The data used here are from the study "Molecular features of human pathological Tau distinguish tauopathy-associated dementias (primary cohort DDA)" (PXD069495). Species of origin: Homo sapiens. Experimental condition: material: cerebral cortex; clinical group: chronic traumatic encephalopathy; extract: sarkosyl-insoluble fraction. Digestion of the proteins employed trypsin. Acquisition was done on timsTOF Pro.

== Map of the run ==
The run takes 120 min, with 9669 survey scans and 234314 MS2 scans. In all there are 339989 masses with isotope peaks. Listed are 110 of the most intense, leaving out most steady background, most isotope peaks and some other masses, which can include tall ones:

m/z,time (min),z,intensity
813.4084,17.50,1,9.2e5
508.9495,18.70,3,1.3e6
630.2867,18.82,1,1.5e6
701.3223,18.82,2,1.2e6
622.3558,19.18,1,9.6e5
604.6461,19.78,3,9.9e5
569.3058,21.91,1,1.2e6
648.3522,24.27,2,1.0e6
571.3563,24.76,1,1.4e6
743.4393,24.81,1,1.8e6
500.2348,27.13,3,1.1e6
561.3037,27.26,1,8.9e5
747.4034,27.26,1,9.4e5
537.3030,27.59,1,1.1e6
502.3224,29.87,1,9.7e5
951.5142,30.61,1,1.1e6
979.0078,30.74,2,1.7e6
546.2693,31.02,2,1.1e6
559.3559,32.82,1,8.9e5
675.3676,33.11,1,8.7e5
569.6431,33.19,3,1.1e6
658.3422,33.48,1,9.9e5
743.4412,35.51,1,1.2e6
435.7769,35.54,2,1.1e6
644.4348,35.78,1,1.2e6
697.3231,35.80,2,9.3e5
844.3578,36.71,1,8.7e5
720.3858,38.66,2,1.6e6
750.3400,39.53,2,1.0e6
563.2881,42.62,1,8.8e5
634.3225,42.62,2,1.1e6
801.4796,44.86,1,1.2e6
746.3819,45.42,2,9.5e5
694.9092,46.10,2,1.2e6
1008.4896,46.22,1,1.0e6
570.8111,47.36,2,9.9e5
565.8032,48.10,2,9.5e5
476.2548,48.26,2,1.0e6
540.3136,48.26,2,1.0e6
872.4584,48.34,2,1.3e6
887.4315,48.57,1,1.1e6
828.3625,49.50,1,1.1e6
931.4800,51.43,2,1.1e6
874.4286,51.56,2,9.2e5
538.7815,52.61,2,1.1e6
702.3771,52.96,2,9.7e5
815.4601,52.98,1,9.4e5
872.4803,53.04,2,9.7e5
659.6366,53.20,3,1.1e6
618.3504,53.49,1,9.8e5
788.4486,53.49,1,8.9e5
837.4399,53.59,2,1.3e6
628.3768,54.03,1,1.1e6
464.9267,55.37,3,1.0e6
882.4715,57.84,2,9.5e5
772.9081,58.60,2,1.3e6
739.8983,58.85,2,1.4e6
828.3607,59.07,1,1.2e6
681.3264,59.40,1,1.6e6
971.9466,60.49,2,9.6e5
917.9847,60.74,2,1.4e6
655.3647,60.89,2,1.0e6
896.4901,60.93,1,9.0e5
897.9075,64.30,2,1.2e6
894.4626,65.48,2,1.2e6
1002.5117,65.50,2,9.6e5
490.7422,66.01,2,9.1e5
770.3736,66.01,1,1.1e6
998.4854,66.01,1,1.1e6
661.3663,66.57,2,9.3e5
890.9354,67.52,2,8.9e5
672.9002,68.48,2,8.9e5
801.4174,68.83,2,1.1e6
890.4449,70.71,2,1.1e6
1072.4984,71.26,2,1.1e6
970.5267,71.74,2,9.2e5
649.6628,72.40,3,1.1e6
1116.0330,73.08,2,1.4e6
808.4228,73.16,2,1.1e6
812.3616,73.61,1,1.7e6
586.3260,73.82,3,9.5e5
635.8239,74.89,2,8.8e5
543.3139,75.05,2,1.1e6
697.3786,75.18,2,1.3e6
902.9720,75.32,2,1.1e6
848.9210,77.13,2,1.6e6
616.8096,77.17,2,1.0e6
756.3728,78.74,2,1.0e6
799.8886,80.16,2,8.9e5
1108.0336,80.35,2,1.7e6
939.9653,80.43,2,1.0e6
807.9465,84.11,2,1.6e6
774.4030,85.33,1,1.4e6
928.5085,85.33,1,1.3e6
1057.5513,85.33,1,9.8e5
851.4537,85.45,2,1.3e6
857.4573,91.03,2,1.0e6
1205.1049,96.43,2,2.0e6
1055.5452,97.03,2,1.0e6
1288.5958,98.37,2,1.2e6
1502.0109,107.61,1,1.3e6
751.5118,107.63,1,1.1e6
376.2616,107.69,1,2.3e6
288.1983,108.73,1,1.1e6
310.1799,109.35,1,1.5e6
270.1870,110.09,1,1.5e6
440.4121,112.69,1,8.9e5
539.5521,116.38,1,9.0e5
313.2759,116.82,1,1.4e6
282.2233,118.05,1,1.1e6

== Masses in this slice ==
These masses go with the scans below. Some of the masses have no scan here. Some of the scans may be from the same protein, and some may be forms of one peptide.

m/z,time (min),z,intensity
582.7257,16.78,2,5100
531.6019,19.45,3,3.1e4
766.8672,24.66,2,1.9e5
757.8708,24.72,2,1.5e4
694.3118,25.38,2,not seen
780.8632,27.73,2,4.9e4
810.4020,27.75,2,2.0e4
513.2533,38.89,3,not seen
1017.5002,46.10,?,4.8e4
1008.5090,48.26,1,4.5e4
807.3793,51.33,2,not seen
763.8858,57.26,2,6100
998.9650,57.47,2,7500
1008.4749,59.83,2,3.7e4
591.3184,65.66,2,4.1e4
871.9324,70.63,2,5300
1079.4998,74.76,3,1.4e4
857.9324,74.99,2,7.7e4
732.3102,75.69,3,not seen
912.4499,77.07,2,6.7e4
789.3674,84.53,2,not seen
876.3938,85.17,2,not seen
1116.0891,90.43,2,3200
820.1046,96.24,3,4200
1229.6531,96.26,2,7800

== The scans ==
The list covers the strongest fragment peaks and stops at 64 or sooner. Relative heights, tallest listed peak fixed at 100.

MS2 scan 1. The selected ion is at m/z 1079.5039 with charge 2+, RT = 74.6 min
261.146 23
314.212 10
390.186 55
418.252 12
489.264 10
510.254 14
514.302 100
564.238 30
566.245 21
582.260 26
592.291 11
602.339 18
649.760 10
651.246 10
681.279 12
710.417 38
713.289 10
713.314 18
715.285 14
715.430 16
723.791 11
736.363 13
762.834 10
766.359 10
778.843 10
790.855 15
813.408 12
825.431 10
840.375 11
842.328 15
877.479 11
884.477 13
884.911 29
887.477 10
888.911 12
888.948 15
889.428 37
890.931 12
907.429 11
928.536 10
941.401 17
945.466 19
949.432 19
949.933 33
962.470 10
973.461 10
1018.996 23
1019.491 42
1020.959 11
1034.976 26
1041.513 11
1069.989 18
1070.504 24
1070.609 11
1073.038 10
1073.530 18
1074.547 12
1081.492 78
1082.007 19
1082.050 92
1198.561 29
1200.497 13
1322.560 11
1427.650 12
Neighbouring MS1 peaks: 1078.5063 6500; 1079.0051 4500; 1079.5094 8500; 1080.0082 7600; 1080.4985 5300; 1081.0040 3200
Candidate: SVH[Oxidation]C[Propionamide]QAGDTVGEGDLLVELE [0.35]
Protein: Propionyl-CoA carboxylase alpha chain, mitochondrial (PCCA, P05165), if the peptide is right
What each peak is:
y_3: 390.186
b_18^2+ isotope: 949.933
b_17^2+: 884.911
precursor-H2O^2+: 1070.504
y_2: 261.146
b_18^2+: 949.432
b_6: 713.314
y_5: 602.339
y_10: 1073.530
y_6: 715.430
b_14-H2O^2+: 713.289
b_15^2+: 778.843
y_8: 887.477
y_4: 489.264

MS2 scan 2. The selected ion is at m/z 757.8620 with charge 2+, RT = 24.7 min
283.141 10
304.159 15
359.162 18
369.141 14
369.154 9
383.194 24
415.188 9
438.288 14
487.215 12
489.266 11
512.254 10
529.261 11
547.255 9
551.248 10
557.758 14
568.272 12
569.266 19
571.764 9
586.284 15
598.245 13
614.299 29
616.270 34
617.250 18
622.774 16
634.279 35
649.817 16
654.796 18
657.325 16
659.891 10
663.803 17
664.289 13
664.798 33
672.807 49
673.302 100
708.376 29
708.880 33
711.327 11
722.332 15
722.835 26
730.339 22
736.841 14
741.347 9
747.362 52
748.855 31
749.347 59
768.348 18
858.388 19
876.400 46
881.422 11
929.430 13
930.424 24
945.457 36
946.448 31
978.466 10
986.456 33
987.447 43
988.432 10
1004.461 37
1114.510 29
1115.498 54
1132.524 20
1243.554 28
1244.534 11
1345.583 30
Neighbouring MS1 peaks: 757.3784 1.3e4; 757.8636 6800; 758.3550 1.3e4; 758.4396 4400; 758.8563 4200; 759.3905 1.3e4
Candidate: AVT[Dehydrated]EQGAELSNEER [0.50] or AVTE[Dehydrated]QGAELSNEER [0.25] or AVTEQGAE[Dehydrated]LSNEER [0.15]
Protein: 14-3-3 protein theta (YWHAQ, P27348)
What each peak is (first sequence):
precursor-NH3^2+: 749.347
y_10-NH3: 1115.498
y_6: 747.362
y_12^2+: 672.807
y_7: 876.400
y_9-NH3: 987.447
y_9: 1004.461
y_5: 634.279
y_5-H2O: 616.270
y_9-H2O: 986.456
precursor-H2O^2+: 748.855
y_10-H2O: 1114.510
y_11-H2O: 1243.554
y_13^2+ isotope: 722.835
b_4: 383.194
y_8-NH3: 930.424
y_6-NH3: 730.339
y_10: 1132.524
y_7-H2O: 858.388
b_8: 768.348
y_5-NH3: 617.250
y_12-H2O^2+: 663.803
y_11-NH3^2+: 622.774
y_2: 304.159
y_13^2+: 722.332
y_10-H2O^2+: 557.758
y_12-NH3^2+: 664.289
y_8-H2O: 929.430
b_6: 568.272
y_11-NH3: 1244.534
b_9: 881.422
b_6-NH3: 551.248
y_3-H2O: 415.188
y_4: 547.255

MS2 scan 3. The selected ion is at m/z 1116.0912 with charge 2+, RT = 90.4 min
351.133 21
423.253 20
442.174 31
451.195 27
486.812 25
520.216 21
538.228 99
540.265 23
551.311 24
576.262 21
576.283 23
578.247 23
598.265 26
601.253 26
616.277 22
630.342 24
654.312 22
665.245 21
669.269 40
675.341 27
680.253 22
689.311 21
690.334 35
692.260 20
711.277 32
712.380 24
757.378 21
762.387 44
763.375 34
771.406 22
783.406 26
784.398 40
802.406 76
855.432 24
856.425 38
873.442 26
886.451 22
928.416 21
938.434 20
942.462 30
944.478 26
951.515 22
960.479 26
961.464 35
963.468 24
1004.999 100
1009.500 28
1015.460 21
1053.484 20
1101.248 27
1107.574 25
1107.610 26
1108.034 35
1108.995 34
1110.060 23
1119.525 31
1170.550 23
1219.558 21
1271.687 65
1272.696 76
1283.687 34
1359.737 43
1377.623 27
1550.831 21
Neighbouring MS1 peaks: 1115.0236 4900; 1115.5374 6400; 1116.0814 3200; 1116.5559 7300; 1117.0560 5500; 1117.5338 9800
Candidate: VTSTWNLASPLLSVSVDGTQR [0.85]
Protein: Propionyl-CoA carboxylase alpha chain, mitochondrial (PCCA, P05165)
What each peak is:
y_12 isotope: 1272.696
b_7: 802.406
y_12: 1271.687
y_7: 762.387
b_7-H2O: 784.398
b_8-NH3: 856.425
b_12: 1283.687
b_9-H2O: 942.462
y_6: 675.341
b_8: 873.442
b_9: 960.479
precursor-NH3^2+: 1107.574
b_8-H2O: 855.432
y_5: 576.283

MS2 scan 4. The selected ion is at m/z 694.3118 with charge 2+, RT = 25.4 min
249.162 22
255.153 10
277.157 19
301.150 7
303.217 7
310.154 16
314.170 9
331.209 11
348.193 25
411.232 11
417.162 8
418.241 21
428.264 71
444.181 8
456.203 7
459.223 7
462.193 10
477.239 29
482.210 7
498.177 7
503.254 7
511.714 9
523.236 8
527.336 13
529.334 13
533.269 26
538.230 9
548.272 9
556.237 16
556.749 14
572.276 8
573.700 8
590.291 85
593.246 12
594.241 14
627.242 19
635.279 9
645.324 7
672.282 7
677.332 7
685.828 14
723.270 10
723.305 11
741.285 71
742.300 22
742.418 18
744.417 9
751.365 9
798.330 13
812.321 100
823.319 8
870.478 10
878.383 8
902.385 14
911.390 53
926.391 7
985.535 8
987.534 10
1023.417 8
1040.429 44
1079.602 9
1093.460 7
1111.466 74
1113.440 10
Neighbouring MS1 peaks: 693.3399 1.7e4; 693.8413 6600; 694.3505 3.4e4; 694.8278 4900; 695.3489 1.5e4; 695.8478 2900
Candidate: YLAEVAC[Trioxidation]GDDRK [0.90]
Protein: 14-3-3 protein theta (YWHAQ, P27348)
What each peak is:
y_7: 812.321
y_5: 590.291
y_10: 1111.466
y_6: 741.285
y_8: 911.390
y_9: 1040.429
b_4: 477.239
y_4: 533.269
b_3: 348.193
a_2: 249.162
y_3: 418.241
b_2: 277.157
y_10^2+: 556.237
b_7: 798.330
y_6-H2O: 723.270
y_9-H2O^2+: 511.714
internal LAE: 314.170
y_5-H2O: 572.276
internal GDDR: 444.181
y_9-NH3: 1023.417
b_4-H2O: 459.223
y_10-H2O: 1093.460
y_2: 303.217
y_8^2+: 456.203

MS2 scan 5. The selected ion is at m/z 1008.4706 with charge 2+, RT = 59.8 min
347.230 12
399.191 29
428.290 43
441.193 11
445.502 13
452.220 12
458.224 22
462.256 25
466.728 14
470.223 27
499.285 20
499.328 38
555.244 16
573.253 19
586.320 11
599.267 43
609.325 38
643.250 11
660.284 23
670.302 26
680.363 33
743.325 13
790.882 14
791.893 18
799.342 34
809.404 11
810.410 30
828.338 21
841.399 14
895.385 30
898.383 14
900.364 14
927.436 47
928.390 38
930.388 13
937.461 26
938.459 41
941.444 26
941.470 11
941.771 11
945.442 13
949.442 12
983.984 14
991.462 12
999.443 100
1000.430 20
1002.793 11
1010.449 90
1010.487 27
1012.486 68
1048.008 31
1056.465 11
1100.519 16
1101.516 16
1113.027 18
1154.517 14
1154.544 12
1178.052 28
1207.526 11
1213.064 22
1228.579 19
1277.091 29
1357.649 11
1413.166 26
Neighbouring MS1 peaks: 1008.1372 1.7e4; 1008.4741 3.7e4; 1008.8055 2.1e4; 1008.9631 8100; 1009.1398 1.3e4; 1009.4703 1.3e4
Candidate: QTIDN[Deamidated]SQGAYQEAFDISK [0.95]
Protein: 14-3-3 protein theta (YWHAQ, P27348)
What each peak is:
y_5: 609.325
y_6: 680.363
y_8: 937.461
y_4: 462.256
b_6: 660.284
b_4: 458.224
b_8-NH3: 828.338
b_5: 573.253
y_11: 1228.579
y_9 isotope: 1101.516
y_9: 1100.519
b_5-H2O: 555.244
b_9-H2O: 898.383
y_10-NH3: 1154.544
y_3: 347.230
y_7: 809.404
b_11: 1207.526
b_4-NH3: 441.193
b_6-NH3: 643.250

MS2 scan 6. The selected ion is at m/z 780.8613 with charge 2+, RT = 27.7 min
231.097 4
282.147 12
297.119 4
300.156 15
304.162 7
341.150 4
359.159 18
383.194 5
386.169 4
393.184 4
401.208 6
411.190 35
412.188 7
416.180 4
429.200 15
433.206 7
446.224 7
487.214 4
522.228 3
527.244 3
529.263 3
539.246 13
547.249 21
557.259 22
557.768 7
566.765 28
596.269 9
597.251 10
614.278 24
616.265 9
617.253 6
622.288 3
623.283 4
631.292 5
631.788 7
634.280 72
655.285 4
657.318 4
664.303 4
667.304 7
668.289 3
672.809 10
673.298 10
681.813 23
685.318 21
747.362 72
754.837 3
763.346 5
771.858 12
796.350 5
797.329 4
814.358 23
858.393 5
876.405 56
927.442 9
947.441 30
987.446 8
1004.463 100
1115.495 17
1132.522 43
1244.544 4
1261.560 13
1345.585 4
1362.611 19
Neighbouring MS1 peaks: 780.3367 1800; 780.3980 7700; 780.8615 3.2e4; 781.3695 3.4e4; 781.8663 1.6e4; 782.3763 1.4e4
Candidate: [Formyl]-AVTEQGAELSNEER [0.85]
Protein: 14-3-3 protein theta (YWHAQ, P27348)
What each peak is:
y_9: 1004.463
y_5: 634.280
y_6: 747.362
y_7: 876.405
y_10: 1132.522
b_4-H2O: 411.190
y_8: 947.441
y_10^2+: 566.765
b_6: 614.278
b_8: 814.358
y_12^2+: 681.813
b_5: 557.259
b_7: 685.318
y_4: 547.249
y_12: 1362.611
internal TEQ: 359.159
y_10-NH3: 1115.495
b_4: 429.200
b_3: 300.156
y_11: 1261.560
b_5-H2O: 539.246
b_3-H2O: 282.147
precursor-H2O^2+: 771.858
y_12-NH3^2+: 673.298
b_6-NH3: 597.251
y_12-H2O^2+: 672.809
y_5-H2O: 616.265
b_9: 927.442
b_6-H2O: 596.269
y_9-NH3: 987.446
y_10-H2O^2+: 557.768
y_3: 433.206
b_7-H2O: 667.304
y_2: 304.162
y_11^2+ isotope: 631.788
y_5-NH3: 617.253
y_7-H2O: 858.393
y_11^2+: 631.292
b_8-H2O: 796.350
internal EQGA: 386.169
y_12-NH3: 1345.585
internal TE: 231.097
y_11-NH3: 1244.544
b_8-NH3: 797.329
y_3-NH3: 416.180
a_7: 657.318
y_11-H2O^2+: 622.288
b_7-NH3: 668.289
a_5: 529.263

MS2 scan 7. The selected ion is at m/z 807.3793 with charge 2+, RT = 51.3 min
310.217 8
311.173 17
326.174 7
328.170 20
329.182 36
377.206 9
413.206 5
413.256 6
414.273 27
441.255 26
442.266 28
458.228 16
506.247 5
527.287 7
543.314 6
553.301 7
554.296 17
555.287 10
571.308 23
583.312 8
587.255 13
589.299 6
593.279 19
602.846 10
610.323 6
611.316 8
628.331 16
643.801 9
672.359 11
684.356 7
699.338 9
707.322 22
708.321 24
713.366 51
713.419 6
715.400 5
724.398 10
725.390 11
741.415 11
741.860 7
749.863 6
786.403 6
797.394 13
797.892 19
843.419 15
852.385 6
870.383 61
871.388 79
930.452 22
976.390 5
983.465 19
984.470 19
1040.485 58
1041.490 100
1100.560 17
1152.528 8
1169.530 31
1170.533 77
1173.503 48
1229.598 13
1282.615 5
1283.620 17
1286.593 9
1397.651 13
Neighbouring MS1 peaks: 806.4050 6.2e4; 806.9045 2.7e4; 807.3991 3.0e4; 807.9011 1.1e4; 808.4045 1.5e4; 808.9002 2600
Candidate: MPVLPEDQDVADER [0.90]
Protein: Phospholipid-transporting ATPase ABCA3 (ABCA3, Q99758)
What each peak is:
y_10: 1173.503
b_4: 441.255
b_3: 328.170
y_10^2+: 587.255
y_11: 1286.593
y_11^2+: 643.801
y_13^2+: 741.860
y_5: 589.299
Apparently also in the isolation window: LTNLEGIYNSETEK (2+), giving b_3 329.182, y_3 377.206, b_4 442.266, y_4 506.247, b_5 571.308, y_5 593.279, b_6 628.331, y_6 707.322, b_7 741.415, y_7 870.383, y_10 1169.530, y_11 1282.615

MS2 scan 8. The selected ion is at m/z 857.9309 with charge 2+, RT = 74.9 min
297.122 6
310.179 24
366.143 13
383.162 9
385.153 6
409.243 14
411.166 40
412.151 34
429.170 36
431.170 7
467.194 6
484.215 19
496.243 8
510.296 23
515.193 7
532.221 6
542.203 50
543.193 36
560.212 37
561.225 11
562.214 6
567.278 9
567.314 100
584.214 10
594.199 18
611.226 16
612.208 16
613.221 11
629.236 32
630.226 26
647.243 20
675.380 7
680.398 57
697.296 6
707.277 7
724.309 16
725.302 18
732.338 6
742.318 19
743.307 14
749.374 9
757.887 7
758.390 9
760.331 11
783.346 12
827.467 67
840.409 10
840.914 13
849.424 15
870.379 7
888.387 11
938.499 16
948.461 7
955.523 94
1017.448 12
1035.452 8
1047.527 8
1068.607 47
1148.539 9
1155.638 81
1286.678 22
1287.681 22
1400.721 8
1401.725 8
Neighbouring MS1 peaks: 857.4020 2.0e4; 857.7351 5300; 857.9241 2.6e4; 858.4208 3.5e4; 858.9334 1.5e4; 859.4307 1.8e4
Candidate: EAGGNMSIQFLGTVYK [0.99]
Protein: Propionyl-CoA carboxylase alpha chain, mitochondrial (PCCA, P05165)
What each peak is:
y_5: 567.314
y_8: 955.523
y_10: 1155.638
y_7: 827.467
y_6: 680.398
b_6-H2O: 542.203
y_9: 1068.607
b_5-H2O: 411.166
b_6: 560.212
b_5: 429.170
b_7-H2O: 629.236
y_2: 310.179
y_4: 510.296
y_11 isotope: 1287.681
y_11: 1286.678
b_7: 647.243
b_8-H2O: 742.318
y_8-NH3: 938.499
y_3: 409.243
b_8-NH3: 743.307
b_10-H2O: 1017.448
b_8: 760.331
b_9: 888.387
y_14-NH3^2+: 749.374
b_11: 1148.539
y_14^2+ isotope: 758.390
b_10: 1035.452
y_12 isotope: 1401.725
y_12: 1400.721
y_14^2+: 757.887
b_9-H2O: 870.379
a_6: 532.221
a_8: 732.338
b_4-H2O: 297.122

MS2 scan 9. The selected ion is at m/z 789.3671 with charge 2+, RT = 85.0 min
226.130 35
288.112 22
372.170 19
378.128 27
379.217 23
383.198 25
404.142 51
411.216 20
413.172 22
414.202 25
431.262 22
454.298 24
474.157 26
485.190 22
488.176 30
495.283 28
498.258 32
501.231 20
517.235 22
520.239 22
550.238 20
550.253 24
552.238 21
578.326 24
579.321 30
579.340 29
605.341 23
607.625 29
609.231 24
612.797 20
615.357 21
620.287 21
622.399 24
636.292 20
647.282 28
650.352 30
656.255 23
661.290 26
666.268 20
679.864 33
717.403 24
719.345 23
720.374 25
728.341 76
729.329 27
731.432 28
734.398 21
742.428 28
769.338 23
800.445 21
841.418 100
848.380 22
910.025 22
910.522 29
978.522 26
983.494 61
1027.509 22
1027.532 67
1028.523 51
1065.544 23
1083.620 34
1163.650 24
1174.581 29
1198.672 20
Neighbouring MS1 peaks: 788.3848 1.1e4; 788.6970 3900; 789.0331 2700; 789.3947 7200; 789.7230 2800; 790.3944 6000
Candidate: SNDSFSVIADYFGR [0.60]
Protein: Vacuolar protein sorting-associated protein 11 homolog (VPS11, Q9H270), if the peptide is right
What each peak is:
y_7: 841.418
y_6: 728.341
y_9: 1027.532
b_4: 404.142
y_10: 1174.581

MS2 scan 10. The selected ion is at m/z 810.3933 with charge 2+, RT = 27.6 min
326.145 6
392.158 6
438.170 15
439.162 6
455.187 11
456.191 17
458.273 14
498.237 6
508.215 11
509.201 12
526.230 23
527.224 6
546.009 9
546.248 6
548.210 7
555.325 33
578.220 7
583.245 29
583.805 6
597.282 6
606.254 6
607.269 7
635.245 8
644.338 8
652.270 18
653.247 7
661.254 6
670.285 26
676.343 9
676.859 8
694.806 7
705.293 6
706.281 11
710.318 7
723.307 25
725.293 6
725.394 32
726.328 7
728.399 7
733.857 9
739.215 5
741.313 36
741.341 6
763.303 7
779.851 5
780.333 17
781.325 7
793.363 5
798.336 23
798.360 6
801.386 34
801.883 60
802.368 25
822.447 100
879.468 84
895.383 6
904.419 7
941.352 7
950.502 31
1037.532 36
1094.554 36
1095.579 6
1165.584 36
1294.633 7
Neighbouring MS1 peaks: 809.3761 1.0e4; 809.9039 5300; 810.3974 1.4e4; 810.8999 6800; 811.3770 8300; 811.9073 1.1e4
Candidate: no confident match

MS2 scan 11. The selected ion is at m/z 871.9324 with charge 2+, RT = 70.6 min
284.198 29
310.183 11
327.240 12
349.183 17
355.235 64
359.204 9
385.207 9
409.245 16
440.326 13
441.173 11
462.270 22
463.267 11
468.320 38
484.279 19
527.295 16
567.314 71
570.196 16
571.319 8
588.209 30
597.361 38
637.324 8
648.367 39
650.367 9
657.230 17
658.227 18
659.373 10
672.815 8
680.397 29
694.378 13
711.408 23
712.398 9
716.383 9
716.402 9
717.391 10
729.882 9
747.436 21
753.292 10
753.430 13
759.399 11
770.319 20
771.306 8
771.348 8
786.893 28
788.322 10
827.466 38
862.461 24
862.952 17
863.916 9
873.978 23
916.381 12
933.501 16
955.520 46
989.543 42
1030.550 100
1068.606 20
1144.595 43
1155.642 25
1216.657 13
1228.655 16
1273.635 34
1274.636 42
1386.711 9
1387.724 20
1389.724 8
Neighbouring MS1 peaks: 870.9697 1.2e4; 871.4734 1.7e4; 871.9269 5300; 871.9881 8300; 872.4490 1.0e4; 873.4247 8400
Candidate: [Formyl]-EAGGNMSIQFLGTVYK [0.30]
Protein: Propionyl-CoA carboxylase alpha chain, mitochondrial (PCCA, P05165), if the peptide is right
What each peak is:
y_5: 567.314
y_8: 955.520
y_7: 827.466
b_6: 588.209
y_6: 680.397
y_10: 1155.642
y_9: 1068.606
b_8-H2O: 770.319
b_7-H2O: 657.230
b_6-H2O: 570.196
y_3: 409.245
b_9: 916.381
b_8: 788.322
b_8-NH3: 771.306

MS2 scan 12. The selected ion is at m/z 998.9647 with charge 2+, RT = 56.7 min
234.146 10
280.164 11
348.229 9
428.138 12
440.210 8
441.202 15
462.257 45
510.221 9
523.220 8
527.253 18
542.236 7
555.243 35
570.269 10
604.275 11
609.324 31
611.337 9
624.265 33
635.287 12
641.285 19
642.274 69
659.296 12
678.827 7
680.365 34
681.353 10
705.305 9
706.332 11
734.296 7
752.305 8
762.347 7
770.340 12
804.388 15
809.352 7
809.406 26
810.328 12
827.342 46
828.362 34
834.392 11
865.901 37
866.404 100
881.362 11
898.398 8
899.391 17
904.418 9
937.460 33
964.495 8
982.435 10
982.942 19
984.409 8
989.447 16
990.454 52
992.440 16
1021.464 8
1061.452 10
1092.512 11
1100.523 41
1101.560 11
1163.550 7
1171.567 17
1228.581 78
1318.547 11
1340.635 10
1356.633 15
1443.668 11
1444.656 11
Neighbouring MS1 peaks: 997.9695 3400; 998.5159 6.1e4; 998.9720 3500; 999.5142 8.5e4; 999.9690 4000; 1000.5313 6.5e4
Relative to scan 5, this peptide measures about 19.01 Da lighter. The peaks in common include that scan's y_4, y_5, y_6, y_7, y_8, y_9 and y_11. Moved by the same mass: scan 5's b_6 to 641.285.
Candidate: QTIDNS[Dehydrated]QGAYQEAFDISK [0.75] or QT[Dehydrated]IDNSQGAYQEAFDISK [0.10]
Protein: 14-3-3 protein theta (YWHAQ, P27348)
What each peak is (first sequence):
y_11: 1228.581
precursor-NH3^2+: 990.454
y_4: 462.257
y_9: 1100.523
b_5-NH3: 555.243
y_6: 680.365
b_6-NH3: 624.265
y_8: 937.460
y_5: 609.324
y_7: 809.406
b_6: 641.285
y_10: 1171.567
y_12: 1356.633
b_4-NH3: 441.202
y_2: 234.146
b_4-H2O: 440.210
y_12^2+: 678.827
b_8-NH3: 809.352

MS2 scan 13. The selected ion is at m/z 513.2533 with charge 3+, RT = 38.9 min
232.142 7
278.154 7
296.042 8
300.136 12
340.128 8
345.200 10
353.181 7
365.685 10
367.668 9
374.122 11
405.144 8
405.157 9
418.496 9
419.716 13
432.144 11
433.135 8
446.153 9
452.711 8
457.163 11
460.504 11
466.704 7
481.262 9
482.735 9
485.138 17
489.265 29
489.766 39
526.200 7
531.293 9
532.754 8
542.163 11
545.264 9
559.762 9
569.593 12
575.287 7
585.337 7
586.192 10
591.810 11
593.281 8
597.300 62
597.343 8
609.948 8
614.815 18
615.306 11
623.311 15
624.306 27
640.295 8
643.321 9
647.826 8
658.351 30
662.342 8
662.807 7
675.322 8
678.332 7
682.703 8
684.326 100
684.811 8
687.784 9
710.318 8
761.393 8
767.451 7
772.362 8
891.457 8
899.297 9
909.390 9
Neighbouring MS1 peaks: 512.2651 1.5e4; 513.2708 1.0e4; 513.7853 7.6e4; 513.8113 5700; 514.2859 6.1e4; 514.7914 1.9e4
Candidate: GLC[Propionamide]TDYRPSLEGR [0.99]
Protein: Vacuolar protein sorting-associated protein 11 homolog (VPS11, Q9H270)
What each peak is:
y_11^2+: 684.326
y_10^2+: 597.300
y_6: 658.351
y_8^2+: 489.265
b_9^2+: 532.754
y_11-H2O^2+: 675.322
y_2: 232.142

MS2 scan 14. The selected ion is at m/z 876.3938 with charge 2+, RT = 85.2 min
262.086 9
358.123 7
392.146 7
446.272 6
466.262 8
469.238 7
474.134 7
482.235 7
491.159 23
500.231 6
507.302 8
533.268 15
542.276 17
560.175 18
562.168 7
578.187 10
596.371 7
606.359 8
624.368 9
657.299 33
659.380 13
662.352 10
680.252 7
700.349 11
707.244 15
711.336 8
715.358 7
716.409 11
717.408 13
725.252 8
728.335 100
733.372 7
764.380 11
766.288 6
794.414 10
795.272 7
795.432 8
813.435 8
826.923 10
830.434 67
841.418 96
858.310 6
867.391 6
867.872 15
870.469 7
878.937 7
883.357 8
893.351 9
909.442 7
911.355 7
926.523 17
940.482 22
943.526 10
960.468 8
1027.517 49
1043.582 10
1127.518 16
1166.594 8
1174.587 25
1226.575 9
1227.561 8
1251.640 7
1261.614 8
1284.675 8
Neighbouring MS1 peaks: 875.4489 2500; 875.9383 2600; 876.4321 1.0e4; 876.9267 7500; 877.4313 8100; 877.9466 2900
Candidate: C[Propionamide]SNDSFSVIADYFGR [0.99]
Protein: Vacuolar protein sorting-associated protein 11 homolog (VPS11, Q9H270)
What each peak is:
y_6: 728.335
y_7: 841.418
y_9: 1027.517
y_5: 657.299
y_10: 1174.587
b_4: 491.159
y_8: 940.482
b_5-H2O: 560.175
y_4: 542.276
b_6-H2O: 707.244
precursor-NH3^2+: 867.872
b_5: 578.187
b_2: 262.086
b_8-H2O: 893.351
b_6: 725.252
y_11: 1261.614
a_8: 883.357
b_8: 911.355
b_4-NH3: 474.134
precursor-H2O^2+: 867.391

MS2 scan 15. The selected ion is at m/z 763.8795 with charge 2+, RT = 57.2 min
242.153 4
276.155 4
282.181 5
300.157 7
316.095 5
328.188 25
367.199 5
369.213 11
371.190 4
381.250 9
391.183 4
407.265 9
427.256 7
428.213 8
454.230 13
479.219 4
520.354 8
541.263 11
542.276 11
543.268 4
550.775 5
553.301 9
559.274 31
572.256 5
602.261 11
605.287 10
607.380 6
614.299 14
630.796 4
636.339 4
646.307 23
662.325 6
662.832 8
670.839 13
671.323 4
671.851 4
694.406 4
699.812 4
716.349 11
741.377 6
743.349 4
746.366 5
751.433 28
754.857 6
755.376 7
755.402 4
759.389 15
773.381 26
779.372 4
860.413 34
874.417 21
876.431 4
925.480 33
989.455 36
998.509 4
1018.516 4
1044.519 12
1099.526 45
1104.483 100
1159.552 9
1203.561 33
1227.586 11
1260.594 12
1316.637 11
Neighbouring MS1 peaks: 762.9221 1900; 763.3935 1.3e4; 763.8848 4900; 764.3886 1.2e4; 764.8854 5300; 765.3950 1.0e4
Candidate: GELQC[Propionamide]C[Propionamide]GSSLFLK [0.99]
Protein: Phospholipid-transporting ATPase ABCA3 (ABCA3, Q99758)
What each peak is:
y_9: 1099.526
y_8: 925.480
y_7: 751.433
y_10^2+: 614.299
y_11^2+: 670.839
b_5: 602.261
y_10: 1227.586
y_9-H2O^2+: 541.263
y_10-H2O^2+: 605.287
y_3: 407.265
b_4: 428.213
y_4: 520.354
y_11-NH3^2+ isotope: 662.832
b_3: 300.157
y_5: 607.380
y_11-NH3^2+: 662.325
internal ELQ: 371.190
y_6: 694.406

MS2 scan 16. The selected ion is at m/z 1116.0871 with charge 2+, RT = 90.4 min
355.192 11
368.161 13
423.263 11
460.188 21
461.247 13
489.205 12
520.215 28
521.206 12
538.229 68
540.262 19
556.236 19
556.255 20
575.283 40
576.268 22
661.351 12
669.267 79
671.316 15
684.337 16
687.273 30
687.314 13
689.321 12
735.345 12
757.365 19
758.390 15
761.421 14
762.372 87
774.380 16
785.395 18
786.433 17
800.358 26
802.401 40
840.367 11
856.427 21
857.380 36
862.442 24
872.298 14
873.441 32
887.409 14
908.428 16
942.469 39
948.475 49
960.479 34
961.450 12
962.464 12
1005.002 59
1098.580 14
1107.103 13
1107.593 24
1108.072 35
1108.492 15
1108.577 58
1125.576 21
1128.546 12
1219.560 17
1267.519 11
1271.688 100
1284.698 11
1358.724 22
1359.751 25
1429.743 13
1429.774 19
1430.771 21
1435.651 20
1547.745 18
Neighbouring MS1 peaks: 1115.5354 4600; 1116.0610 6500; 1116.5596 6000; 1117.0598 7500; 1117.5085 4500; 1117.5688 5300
The same precursor as scan 3 and at about the same time. Shared peaks include scan 3's b_7, b_8, b_9, y_7 and y_12.
Candidate: VTSTWNLASPLLSVSVDGTQR [0.90]
Protein: Propionyl-CoA carboxylase alpha chain, mitochondrial (PCCA, P05165)
What each peak is:
y_12: 1271.688
y_7: 762.372
y_9: 948.475
b_7: 802.401
b_5: 575.283
b_9-H2O: 942.469
b_9: 960.479
b_8: 873.441
precursor-NH3^2+: 1107.593
y_13: 1358.724
y_5: 576.268
b_8-NH3: 856.427
y_14 isotope: 1430.771
y_14: 1429.774
b_7-NH3: 785.395
b_6-H2O: 671.316
y_4: 461.247
b_6: 689.321
internal STWN: 489.205

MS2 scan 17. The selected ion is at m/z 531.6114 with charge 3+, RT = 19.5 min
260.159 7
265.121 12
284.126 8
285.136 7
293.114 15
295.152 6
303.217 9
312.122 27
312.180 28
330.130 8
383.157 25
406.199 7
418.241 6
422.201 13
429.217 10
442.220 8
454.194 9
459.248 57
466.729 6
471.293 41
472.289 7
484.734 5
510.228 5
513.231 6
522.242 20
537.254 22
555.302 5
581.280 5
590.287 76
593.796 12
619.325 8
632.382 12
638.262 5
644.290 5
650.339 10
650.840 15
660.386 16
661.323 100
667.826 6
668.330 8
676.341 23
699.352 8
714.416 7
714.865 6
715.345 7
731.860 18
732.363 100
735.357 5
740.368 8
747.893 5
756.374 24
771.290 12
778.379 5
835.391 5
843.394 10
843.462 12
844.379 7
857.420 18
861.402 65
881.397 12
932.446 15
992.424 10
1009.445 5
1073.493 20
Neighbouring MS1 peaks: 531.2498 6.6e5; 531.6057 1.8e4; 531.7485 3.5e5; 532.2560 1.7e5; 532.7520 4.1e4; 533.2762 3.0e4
Candidate: LQNWAHEKDPQVK [0.99]
Protein: Vacuolar protein sorting-associated protein 11 homolog (VPS11, Q9H270)
What each peak is:
b_6-H2O: 732.363
b_7-H2O: 861.402
y_4: 471.293
y_11^2+: 676.341
y_12-NH3^2+: 731.860
y_7: 843.462
y_12^2+: 740.368
y_10^2+: 619.325
y_11-NH3^2+ isotope: 668.330
b_12-NH3^2+: 715.345
y_6: 714.416
b_12-H2O^2+: 714.865
y_11-NH3^2+: 667.826
internal HEKD: 510.228
Apparently also in the isolation window: EAEAAMFHR (2+), giving y_2 312.180, b_3 330.130, y_3 459.248, y_4 590.287, y_5 661.323, y_8 932.446

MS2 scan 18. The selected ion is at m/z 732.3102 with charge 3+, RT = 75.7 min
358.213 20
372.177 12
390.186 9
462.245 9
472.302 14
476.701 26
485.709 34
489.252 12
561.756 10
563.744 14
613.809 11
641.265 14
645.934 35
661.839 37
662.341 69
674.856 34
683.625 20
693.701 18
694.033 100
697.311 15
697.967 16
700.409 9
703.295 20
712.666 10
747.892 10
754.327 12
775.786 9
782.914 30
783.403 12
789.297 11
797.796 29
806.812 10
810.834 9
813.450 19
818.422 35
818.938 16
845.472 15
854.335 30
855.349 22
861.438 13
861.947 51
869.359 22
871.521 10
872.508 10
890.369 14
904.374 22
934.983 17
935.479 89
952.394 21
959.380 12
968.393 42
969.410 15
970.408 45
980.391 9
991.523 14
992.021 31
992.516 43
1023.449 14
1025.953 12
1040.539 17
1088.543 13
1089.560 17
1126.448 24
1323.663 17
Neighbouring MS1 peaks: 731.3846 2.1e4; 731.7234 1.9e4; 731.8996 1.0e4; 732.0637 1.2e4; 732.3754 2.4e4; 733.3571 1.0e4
Candidate: SVHC[Propionamide]QAGDTVGEGDLLVELE with an iron(III) ion in place of three protons (+52.911 Da); the site is not settled [0.40]
Protein: Propionyl-CoA carboxylase alpha chain, mitochondrial (PCCA, P05165), if the peptide is right
What each peak is:
b_9: 970.408
b_9^2+: 485.709
b_9-H2O^2+: 476.701
y_10: 1126.448
b_8: 869.359
b_9-H2O: 952.394
y_19^3+: 703.295
b_6: 697.311
b_11^2+: 563.744
y_4: 489.252
b_18-NH3^2+: 959.380
b_7: 754.327
y_3-H2O: 372.177
y_3: 390.186

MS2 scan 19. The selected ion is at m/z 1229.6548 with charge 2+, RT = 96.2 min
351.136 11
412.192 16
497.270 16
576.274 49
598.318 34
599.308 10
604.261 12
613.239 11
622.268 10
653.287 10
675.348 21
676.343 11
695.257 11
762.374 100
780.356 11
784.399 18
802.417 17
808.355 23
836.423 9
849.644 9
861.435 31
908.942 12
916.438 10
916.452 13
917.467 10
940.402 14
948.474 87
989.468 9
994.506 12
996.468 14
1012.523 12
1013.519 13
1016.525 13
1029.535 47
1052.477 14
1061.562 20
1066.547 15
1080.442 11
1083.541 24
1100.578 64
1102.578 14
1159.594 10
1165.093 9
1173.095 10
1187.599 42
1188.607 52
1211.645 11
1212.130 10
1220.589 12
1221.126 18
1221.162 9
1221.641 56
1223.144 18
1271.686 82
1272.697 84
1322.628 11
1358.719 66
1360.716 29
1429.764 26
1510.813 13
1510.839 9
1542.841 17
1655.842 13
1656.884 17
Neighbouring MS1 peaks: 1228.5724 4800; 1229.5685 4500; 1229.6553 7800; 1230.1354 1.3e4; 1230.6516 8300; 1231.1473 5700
Relative to scan 3, the neutral mass is about 227.13 Da heavier. Shared peaks include that scan's y_5, y_6, y_7 and y_12. Shifted by that mass: scan 3's b_7 to 1029.535 (b_9 here), b_8 to 1100.578 (b_10 here), b_9 to 1187.599 (b_11 here), b_12 to 1510.839 (b_14 here).
Candidate: LNVTSTWNLASPLLSVSVDGTQR [0.99]
Protein: Propionyl-CoA carboxylase alpha chain, mitochondrial (PCCA, P05165)
What each peak is:
y_7: 762.374
y_9: 948.474
y_12 isotope: 1272.697
y_12: 1271.686
y_13: 1358.719
b_10: 1100.578
b_11 isotope: 1188.607
y_5: 576.274
b_9: 1029.535
b_11: 1187.599
b_6-H2O: 598.318
y_8: 861.435
y_14: 1429.764
b_10-NH3: 1083.541
y_6: 675.348
y_10: 1061.562
b_7-H2O: 784.399
precursor-NH3^2+: 1221.126
b_7: 802.417
y_16: 1656.884
y_15: 1542.841
b_5-H2O: 497.270
y_20^2+: 1066.547
b_8: 916.452
b_9-NH3 isotope: 1013.519
b_9-NH3: 1012.523
b_6-NH3: 599.308
y_22^2+: 1173.095
b_14: 1510.839

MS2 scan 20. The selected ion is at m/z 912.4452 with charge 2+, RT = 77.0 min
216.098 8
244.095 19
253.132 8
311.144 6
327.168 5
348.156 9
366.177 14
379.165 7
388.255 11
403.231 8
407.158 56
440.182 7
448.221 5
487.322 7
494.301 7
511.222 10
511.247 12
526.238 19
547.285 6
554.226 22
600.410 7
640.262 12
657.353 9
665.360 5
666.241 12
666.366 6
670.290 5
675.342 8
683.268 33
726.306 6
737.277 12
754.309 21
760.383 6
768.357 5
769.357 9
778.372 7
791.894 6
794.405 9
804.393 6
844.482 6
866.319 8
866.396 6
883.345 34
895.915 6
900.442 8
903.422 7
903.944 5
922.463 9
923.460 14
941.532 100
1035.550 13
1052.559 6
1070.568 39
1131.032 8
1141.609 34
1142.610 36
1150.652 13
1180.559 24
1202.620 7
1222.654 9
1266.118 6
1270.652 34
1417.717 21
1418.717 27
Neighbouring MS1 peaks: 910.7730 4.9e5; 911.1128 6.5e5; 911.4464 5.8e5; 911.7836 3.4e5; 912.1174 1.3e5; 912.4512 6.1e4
Candidate: NEYFEAEPEDLVAGIK [0.99]
Protein: Phospholipid-transporting ATPase ABCA3 (ABCA3, Q99758)
What each peak is:
y_9: 941.532
b_3: 407.158
y_10: 1070.568
y_11 isotope: 1142.610
b_7: 883.345
y_11: 1141.609
y_12: 1270.652
b_5: 683.268
y_13 isotope: 1418.717
b_4: 554.226
b_6: 754.309
y_13: 1417.717
b_2: 244.095
b_6-NH3: 737.277
b_5-NH3: 666.241
y_4: 388.255
internal YFEA: 511.222
internal FEA: 348.156
b_7-NH3: 866.319
a_2: 216.098
y_5: 487.322
a_3: 379.165
internal EYF: 440.182
y_6: 600.410
precursor-H2O^2+: 903.422
y_10-H2O: 1052.559
a_6: 726.306
y_8: 844.482

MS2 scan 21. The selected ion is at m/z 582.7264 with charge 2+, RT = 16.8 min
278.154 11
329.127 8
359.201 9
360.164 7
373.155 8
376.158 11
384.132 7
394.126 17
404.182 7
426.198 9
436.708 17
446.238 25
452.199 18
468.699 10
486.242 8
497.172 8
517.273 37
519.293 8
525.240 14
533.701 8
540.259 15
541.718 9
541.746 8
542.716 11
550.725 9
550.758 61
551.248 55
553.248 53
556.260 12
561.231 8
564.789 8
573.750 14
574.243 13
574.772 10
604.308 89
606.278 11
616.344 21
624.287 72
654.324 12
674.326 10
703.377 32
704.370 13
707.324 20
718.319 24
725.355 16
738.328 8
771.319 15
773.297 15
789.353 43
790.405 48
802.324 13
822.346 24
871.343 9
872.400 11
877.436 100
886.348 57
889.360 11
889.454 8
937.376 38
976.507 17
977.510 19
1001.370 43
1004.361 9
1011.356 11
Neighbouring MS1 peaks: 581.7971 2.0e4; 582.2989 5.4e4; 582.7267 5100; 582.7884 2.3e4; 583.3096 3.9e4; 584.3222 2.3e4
Candidate: YDDM[Oxidation]ATC[Propionamide]MK [0.99]
Protein: 14-3-3 protein theta (YWHAQ, P27348)
What each peak is:
y_5: 624.287
y_7: 886.348
y_4: 553.248
y_8: 1001.370
y_8-CH4SO: 937.376
y_7-CH4SO: 822.346
y_6-CH4SO: 707.324
y_3: 452.199
b_3: 394.126
y_6: 771.319
y_2: 278.154
y_5-H2O: 606.278
precursor-CH4SO^2+: 550.725
Apparently also in the isolation window: TSVSSVSASPSR (2+), giving y_3 359.201, y_4 446.238, y_5 517.273, y_6 604.308, y_7 703.377, y_8 790.405, y_9 877.436, y_10 976.507

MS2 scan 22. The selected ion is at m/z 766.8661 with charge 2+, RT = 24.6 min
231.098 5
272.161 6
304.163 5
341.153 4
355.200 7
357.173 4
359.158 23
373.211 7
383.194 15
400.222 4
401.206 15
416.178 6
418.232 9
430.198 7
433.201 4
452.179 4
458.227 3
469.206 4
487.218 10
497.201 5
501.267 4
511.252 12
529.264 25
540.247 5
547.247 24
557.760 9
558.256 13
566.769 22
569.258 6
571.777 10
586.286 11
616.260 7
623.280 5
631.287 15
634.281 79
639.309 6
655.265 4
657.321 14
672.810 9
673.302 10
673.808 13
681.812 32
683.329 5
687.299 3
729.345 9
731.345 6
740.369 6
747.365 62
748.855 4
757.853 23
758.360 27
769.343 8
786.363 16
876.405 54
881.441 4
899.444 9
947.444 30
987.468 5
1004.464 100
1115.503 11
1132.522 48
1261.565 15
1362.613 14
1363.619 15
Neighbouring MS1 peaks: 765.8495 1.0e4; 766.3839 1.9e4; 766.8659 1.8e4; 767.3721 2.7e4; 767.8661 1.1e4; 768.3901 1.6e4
Against scan 6, this peptide measures about 27.99 Da lighter. The peaks in common include scan 6's y_8, y_9, y_10, y_10^2+, y_11, y_11^2+, y_12 and y_12^2+. Moved by the same mass: scan 6's b_3 to 272.161, b_4 to 401.206, b_5 to 529.264, b_6 to 586.286, b_7 to 657.321.
Candidate: AVTEQGAELSNEER [0.99]
Protein: 14-3-3 protein theta (YWHAQ, P27348)
What each peak is:
y_9: 1004.464
y_5: 634.281
y_6: 747.365
y_7: 876.405
y_10: 1132.522
y_12^2+: 681.812
y_8: 947.444
precursor-H2O^2+ isotope: 758.360
b_5: 529.264
y_4: 547.247
internal TEQ: 359.158
precursor-H2O^2+: 757.853
y_10^2+: 566.769
b_8: 786.363
b_4-H2O: 383.194
b_4: 401.206
y_12 isotope: 1363.619
y_11^2+: 631.287
y_11: 1261.565
b_7: 657.321
y_12: 1362.613
y_12-NH3^2+ isotope: 673.808
y_10-NH3^2+: 558.256
b_5-H2O: 511.252
y_10-NH3: 1115.503
b_6: 586.286
y_12-NH3^2+: 673.302
y_12-H2O^2+: 672.810
y_6-H2O: 729.345
b_9: 899.444
y_10-H2O^2+: 557.760
b_8-NH3: 769.343
a_4: 373.211
y_7-NH3^2+: 430.198
y_3-NH3: 416.178
y_13^2+: 731.345
b_6-NH3: 569.258
b_7-H2O: 639.309
b_3: 272.161
y_2: 304.163
internal TE: 231.098
b_9-H2O: 881.441
y_3: 433.201
a_5: 501.267
internal VTEQ: 458.227

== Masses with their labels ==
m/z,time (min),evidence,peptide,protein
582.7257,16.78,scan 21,YDDM[Oxidation]ATC[Propionamide]MK,YWHAQ
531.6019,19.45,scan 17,LQNWAHEKDPQVK,VPS11
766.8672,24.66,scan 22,AVTEQGAELSNEER,YWHAQ
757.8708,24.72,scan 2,AVT[Dehydrated]EQGAELSNEER (site uncertain),YWHAQ
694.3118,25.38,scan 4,YLAEVAC[Trioxidation]GDDRK,YWHAQ
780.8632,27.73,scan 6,[Formyl]-AVTEQGAELSNEER,YWHAQ
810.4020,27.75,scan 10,no label,-
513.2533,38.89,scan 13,GLC[Propionamide]TDYRPSLEGR,VPS11
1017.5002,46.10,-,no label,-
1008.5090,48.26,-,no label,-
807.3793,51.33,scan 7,MPVLPEDQDVADER,ABCA3
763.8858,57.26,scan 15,GELQC[Propionamide]C[Propionamide]GSSLFLK,ABCA3
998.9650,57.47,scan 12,QTIDNS[Dehydrated]QGAYQEAFDISK (site uncertain),YWHAQ
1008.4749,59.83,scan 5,QTIDN[Deamidated]SQGAYQEAFDISK,YWHAQ
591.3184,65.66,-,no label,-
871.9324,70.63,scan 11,[Formyl]-EAGGNMSIQFLGTVYK (only a guess),"PCCA, if the peptide is right"
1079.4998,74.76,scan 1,SVH[Oxidation]C[Propionamide]QAGDTVGEGDLLVELE (only a guess),"PCCA, if the peptide is right"
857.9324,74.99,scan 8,EAGGNMSIQFLGTVYK,PCCA
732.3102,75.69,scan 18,"SVHC[Propionamide]QAGDTVGEGDLLVELE and an iron(III) ion in place of three protons (+52.911 Da), position not fixed by the fragments (only a guess)","PCCA, if the peptide is right"
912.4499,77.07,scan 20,NEYFEAEPEDLVAGIK,ABCA3
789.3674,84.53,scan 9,SNDSFSVIADYFGR (uncertain),"VPS11, if the peptide is right"
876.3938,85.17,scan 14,C[Propionamide]SNDSFSVIADYFGR,VPS11
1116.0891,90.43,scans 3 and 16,VTSTWNLASPLLSVSVDGTQR,PCCA
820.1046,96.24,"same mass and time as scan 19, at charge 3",LNVTSTWNLASPLLSVSVDGTQR,PCCA
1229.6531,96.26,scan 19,LNVTSTWNLASPLLSVSVDGTQR,PCCA

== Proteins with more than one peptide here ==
- Scans 2, 4, 5, 6, 12, 21 and 22: 4 peptides of 14-3-3 protein theta (YWHAQ, P27348). These scans cover residues 19-41 and 128-157 of its 245 residues.
- Scans 3, 8, 16 and 19: 3 peptides of Propionyl-CoA carboxylase alpha chain, mitochondrial (PCCA, P05165). These scans cover residues 590-612 and 620-635 of its 728 residues. Scans 1, 11 and 18 may belong here too.
- Scans 7, 15 and 20: 3 peptides of Phospholipid-transporting ATPase ABCA3 (ABCA3, Q99758). These scans cover residues 516-531, 739-751 and 1352-1365 of its 1704 residues.
- Scans 13, 14 and 17: 3 peptides of Vacuolar protein sorting-associated protein 11 homolog (VPS11, Q9H270). These scans cover residues 566-578, 631-643 and 890-904 of its 941 residues. Scan 9 may belong here too.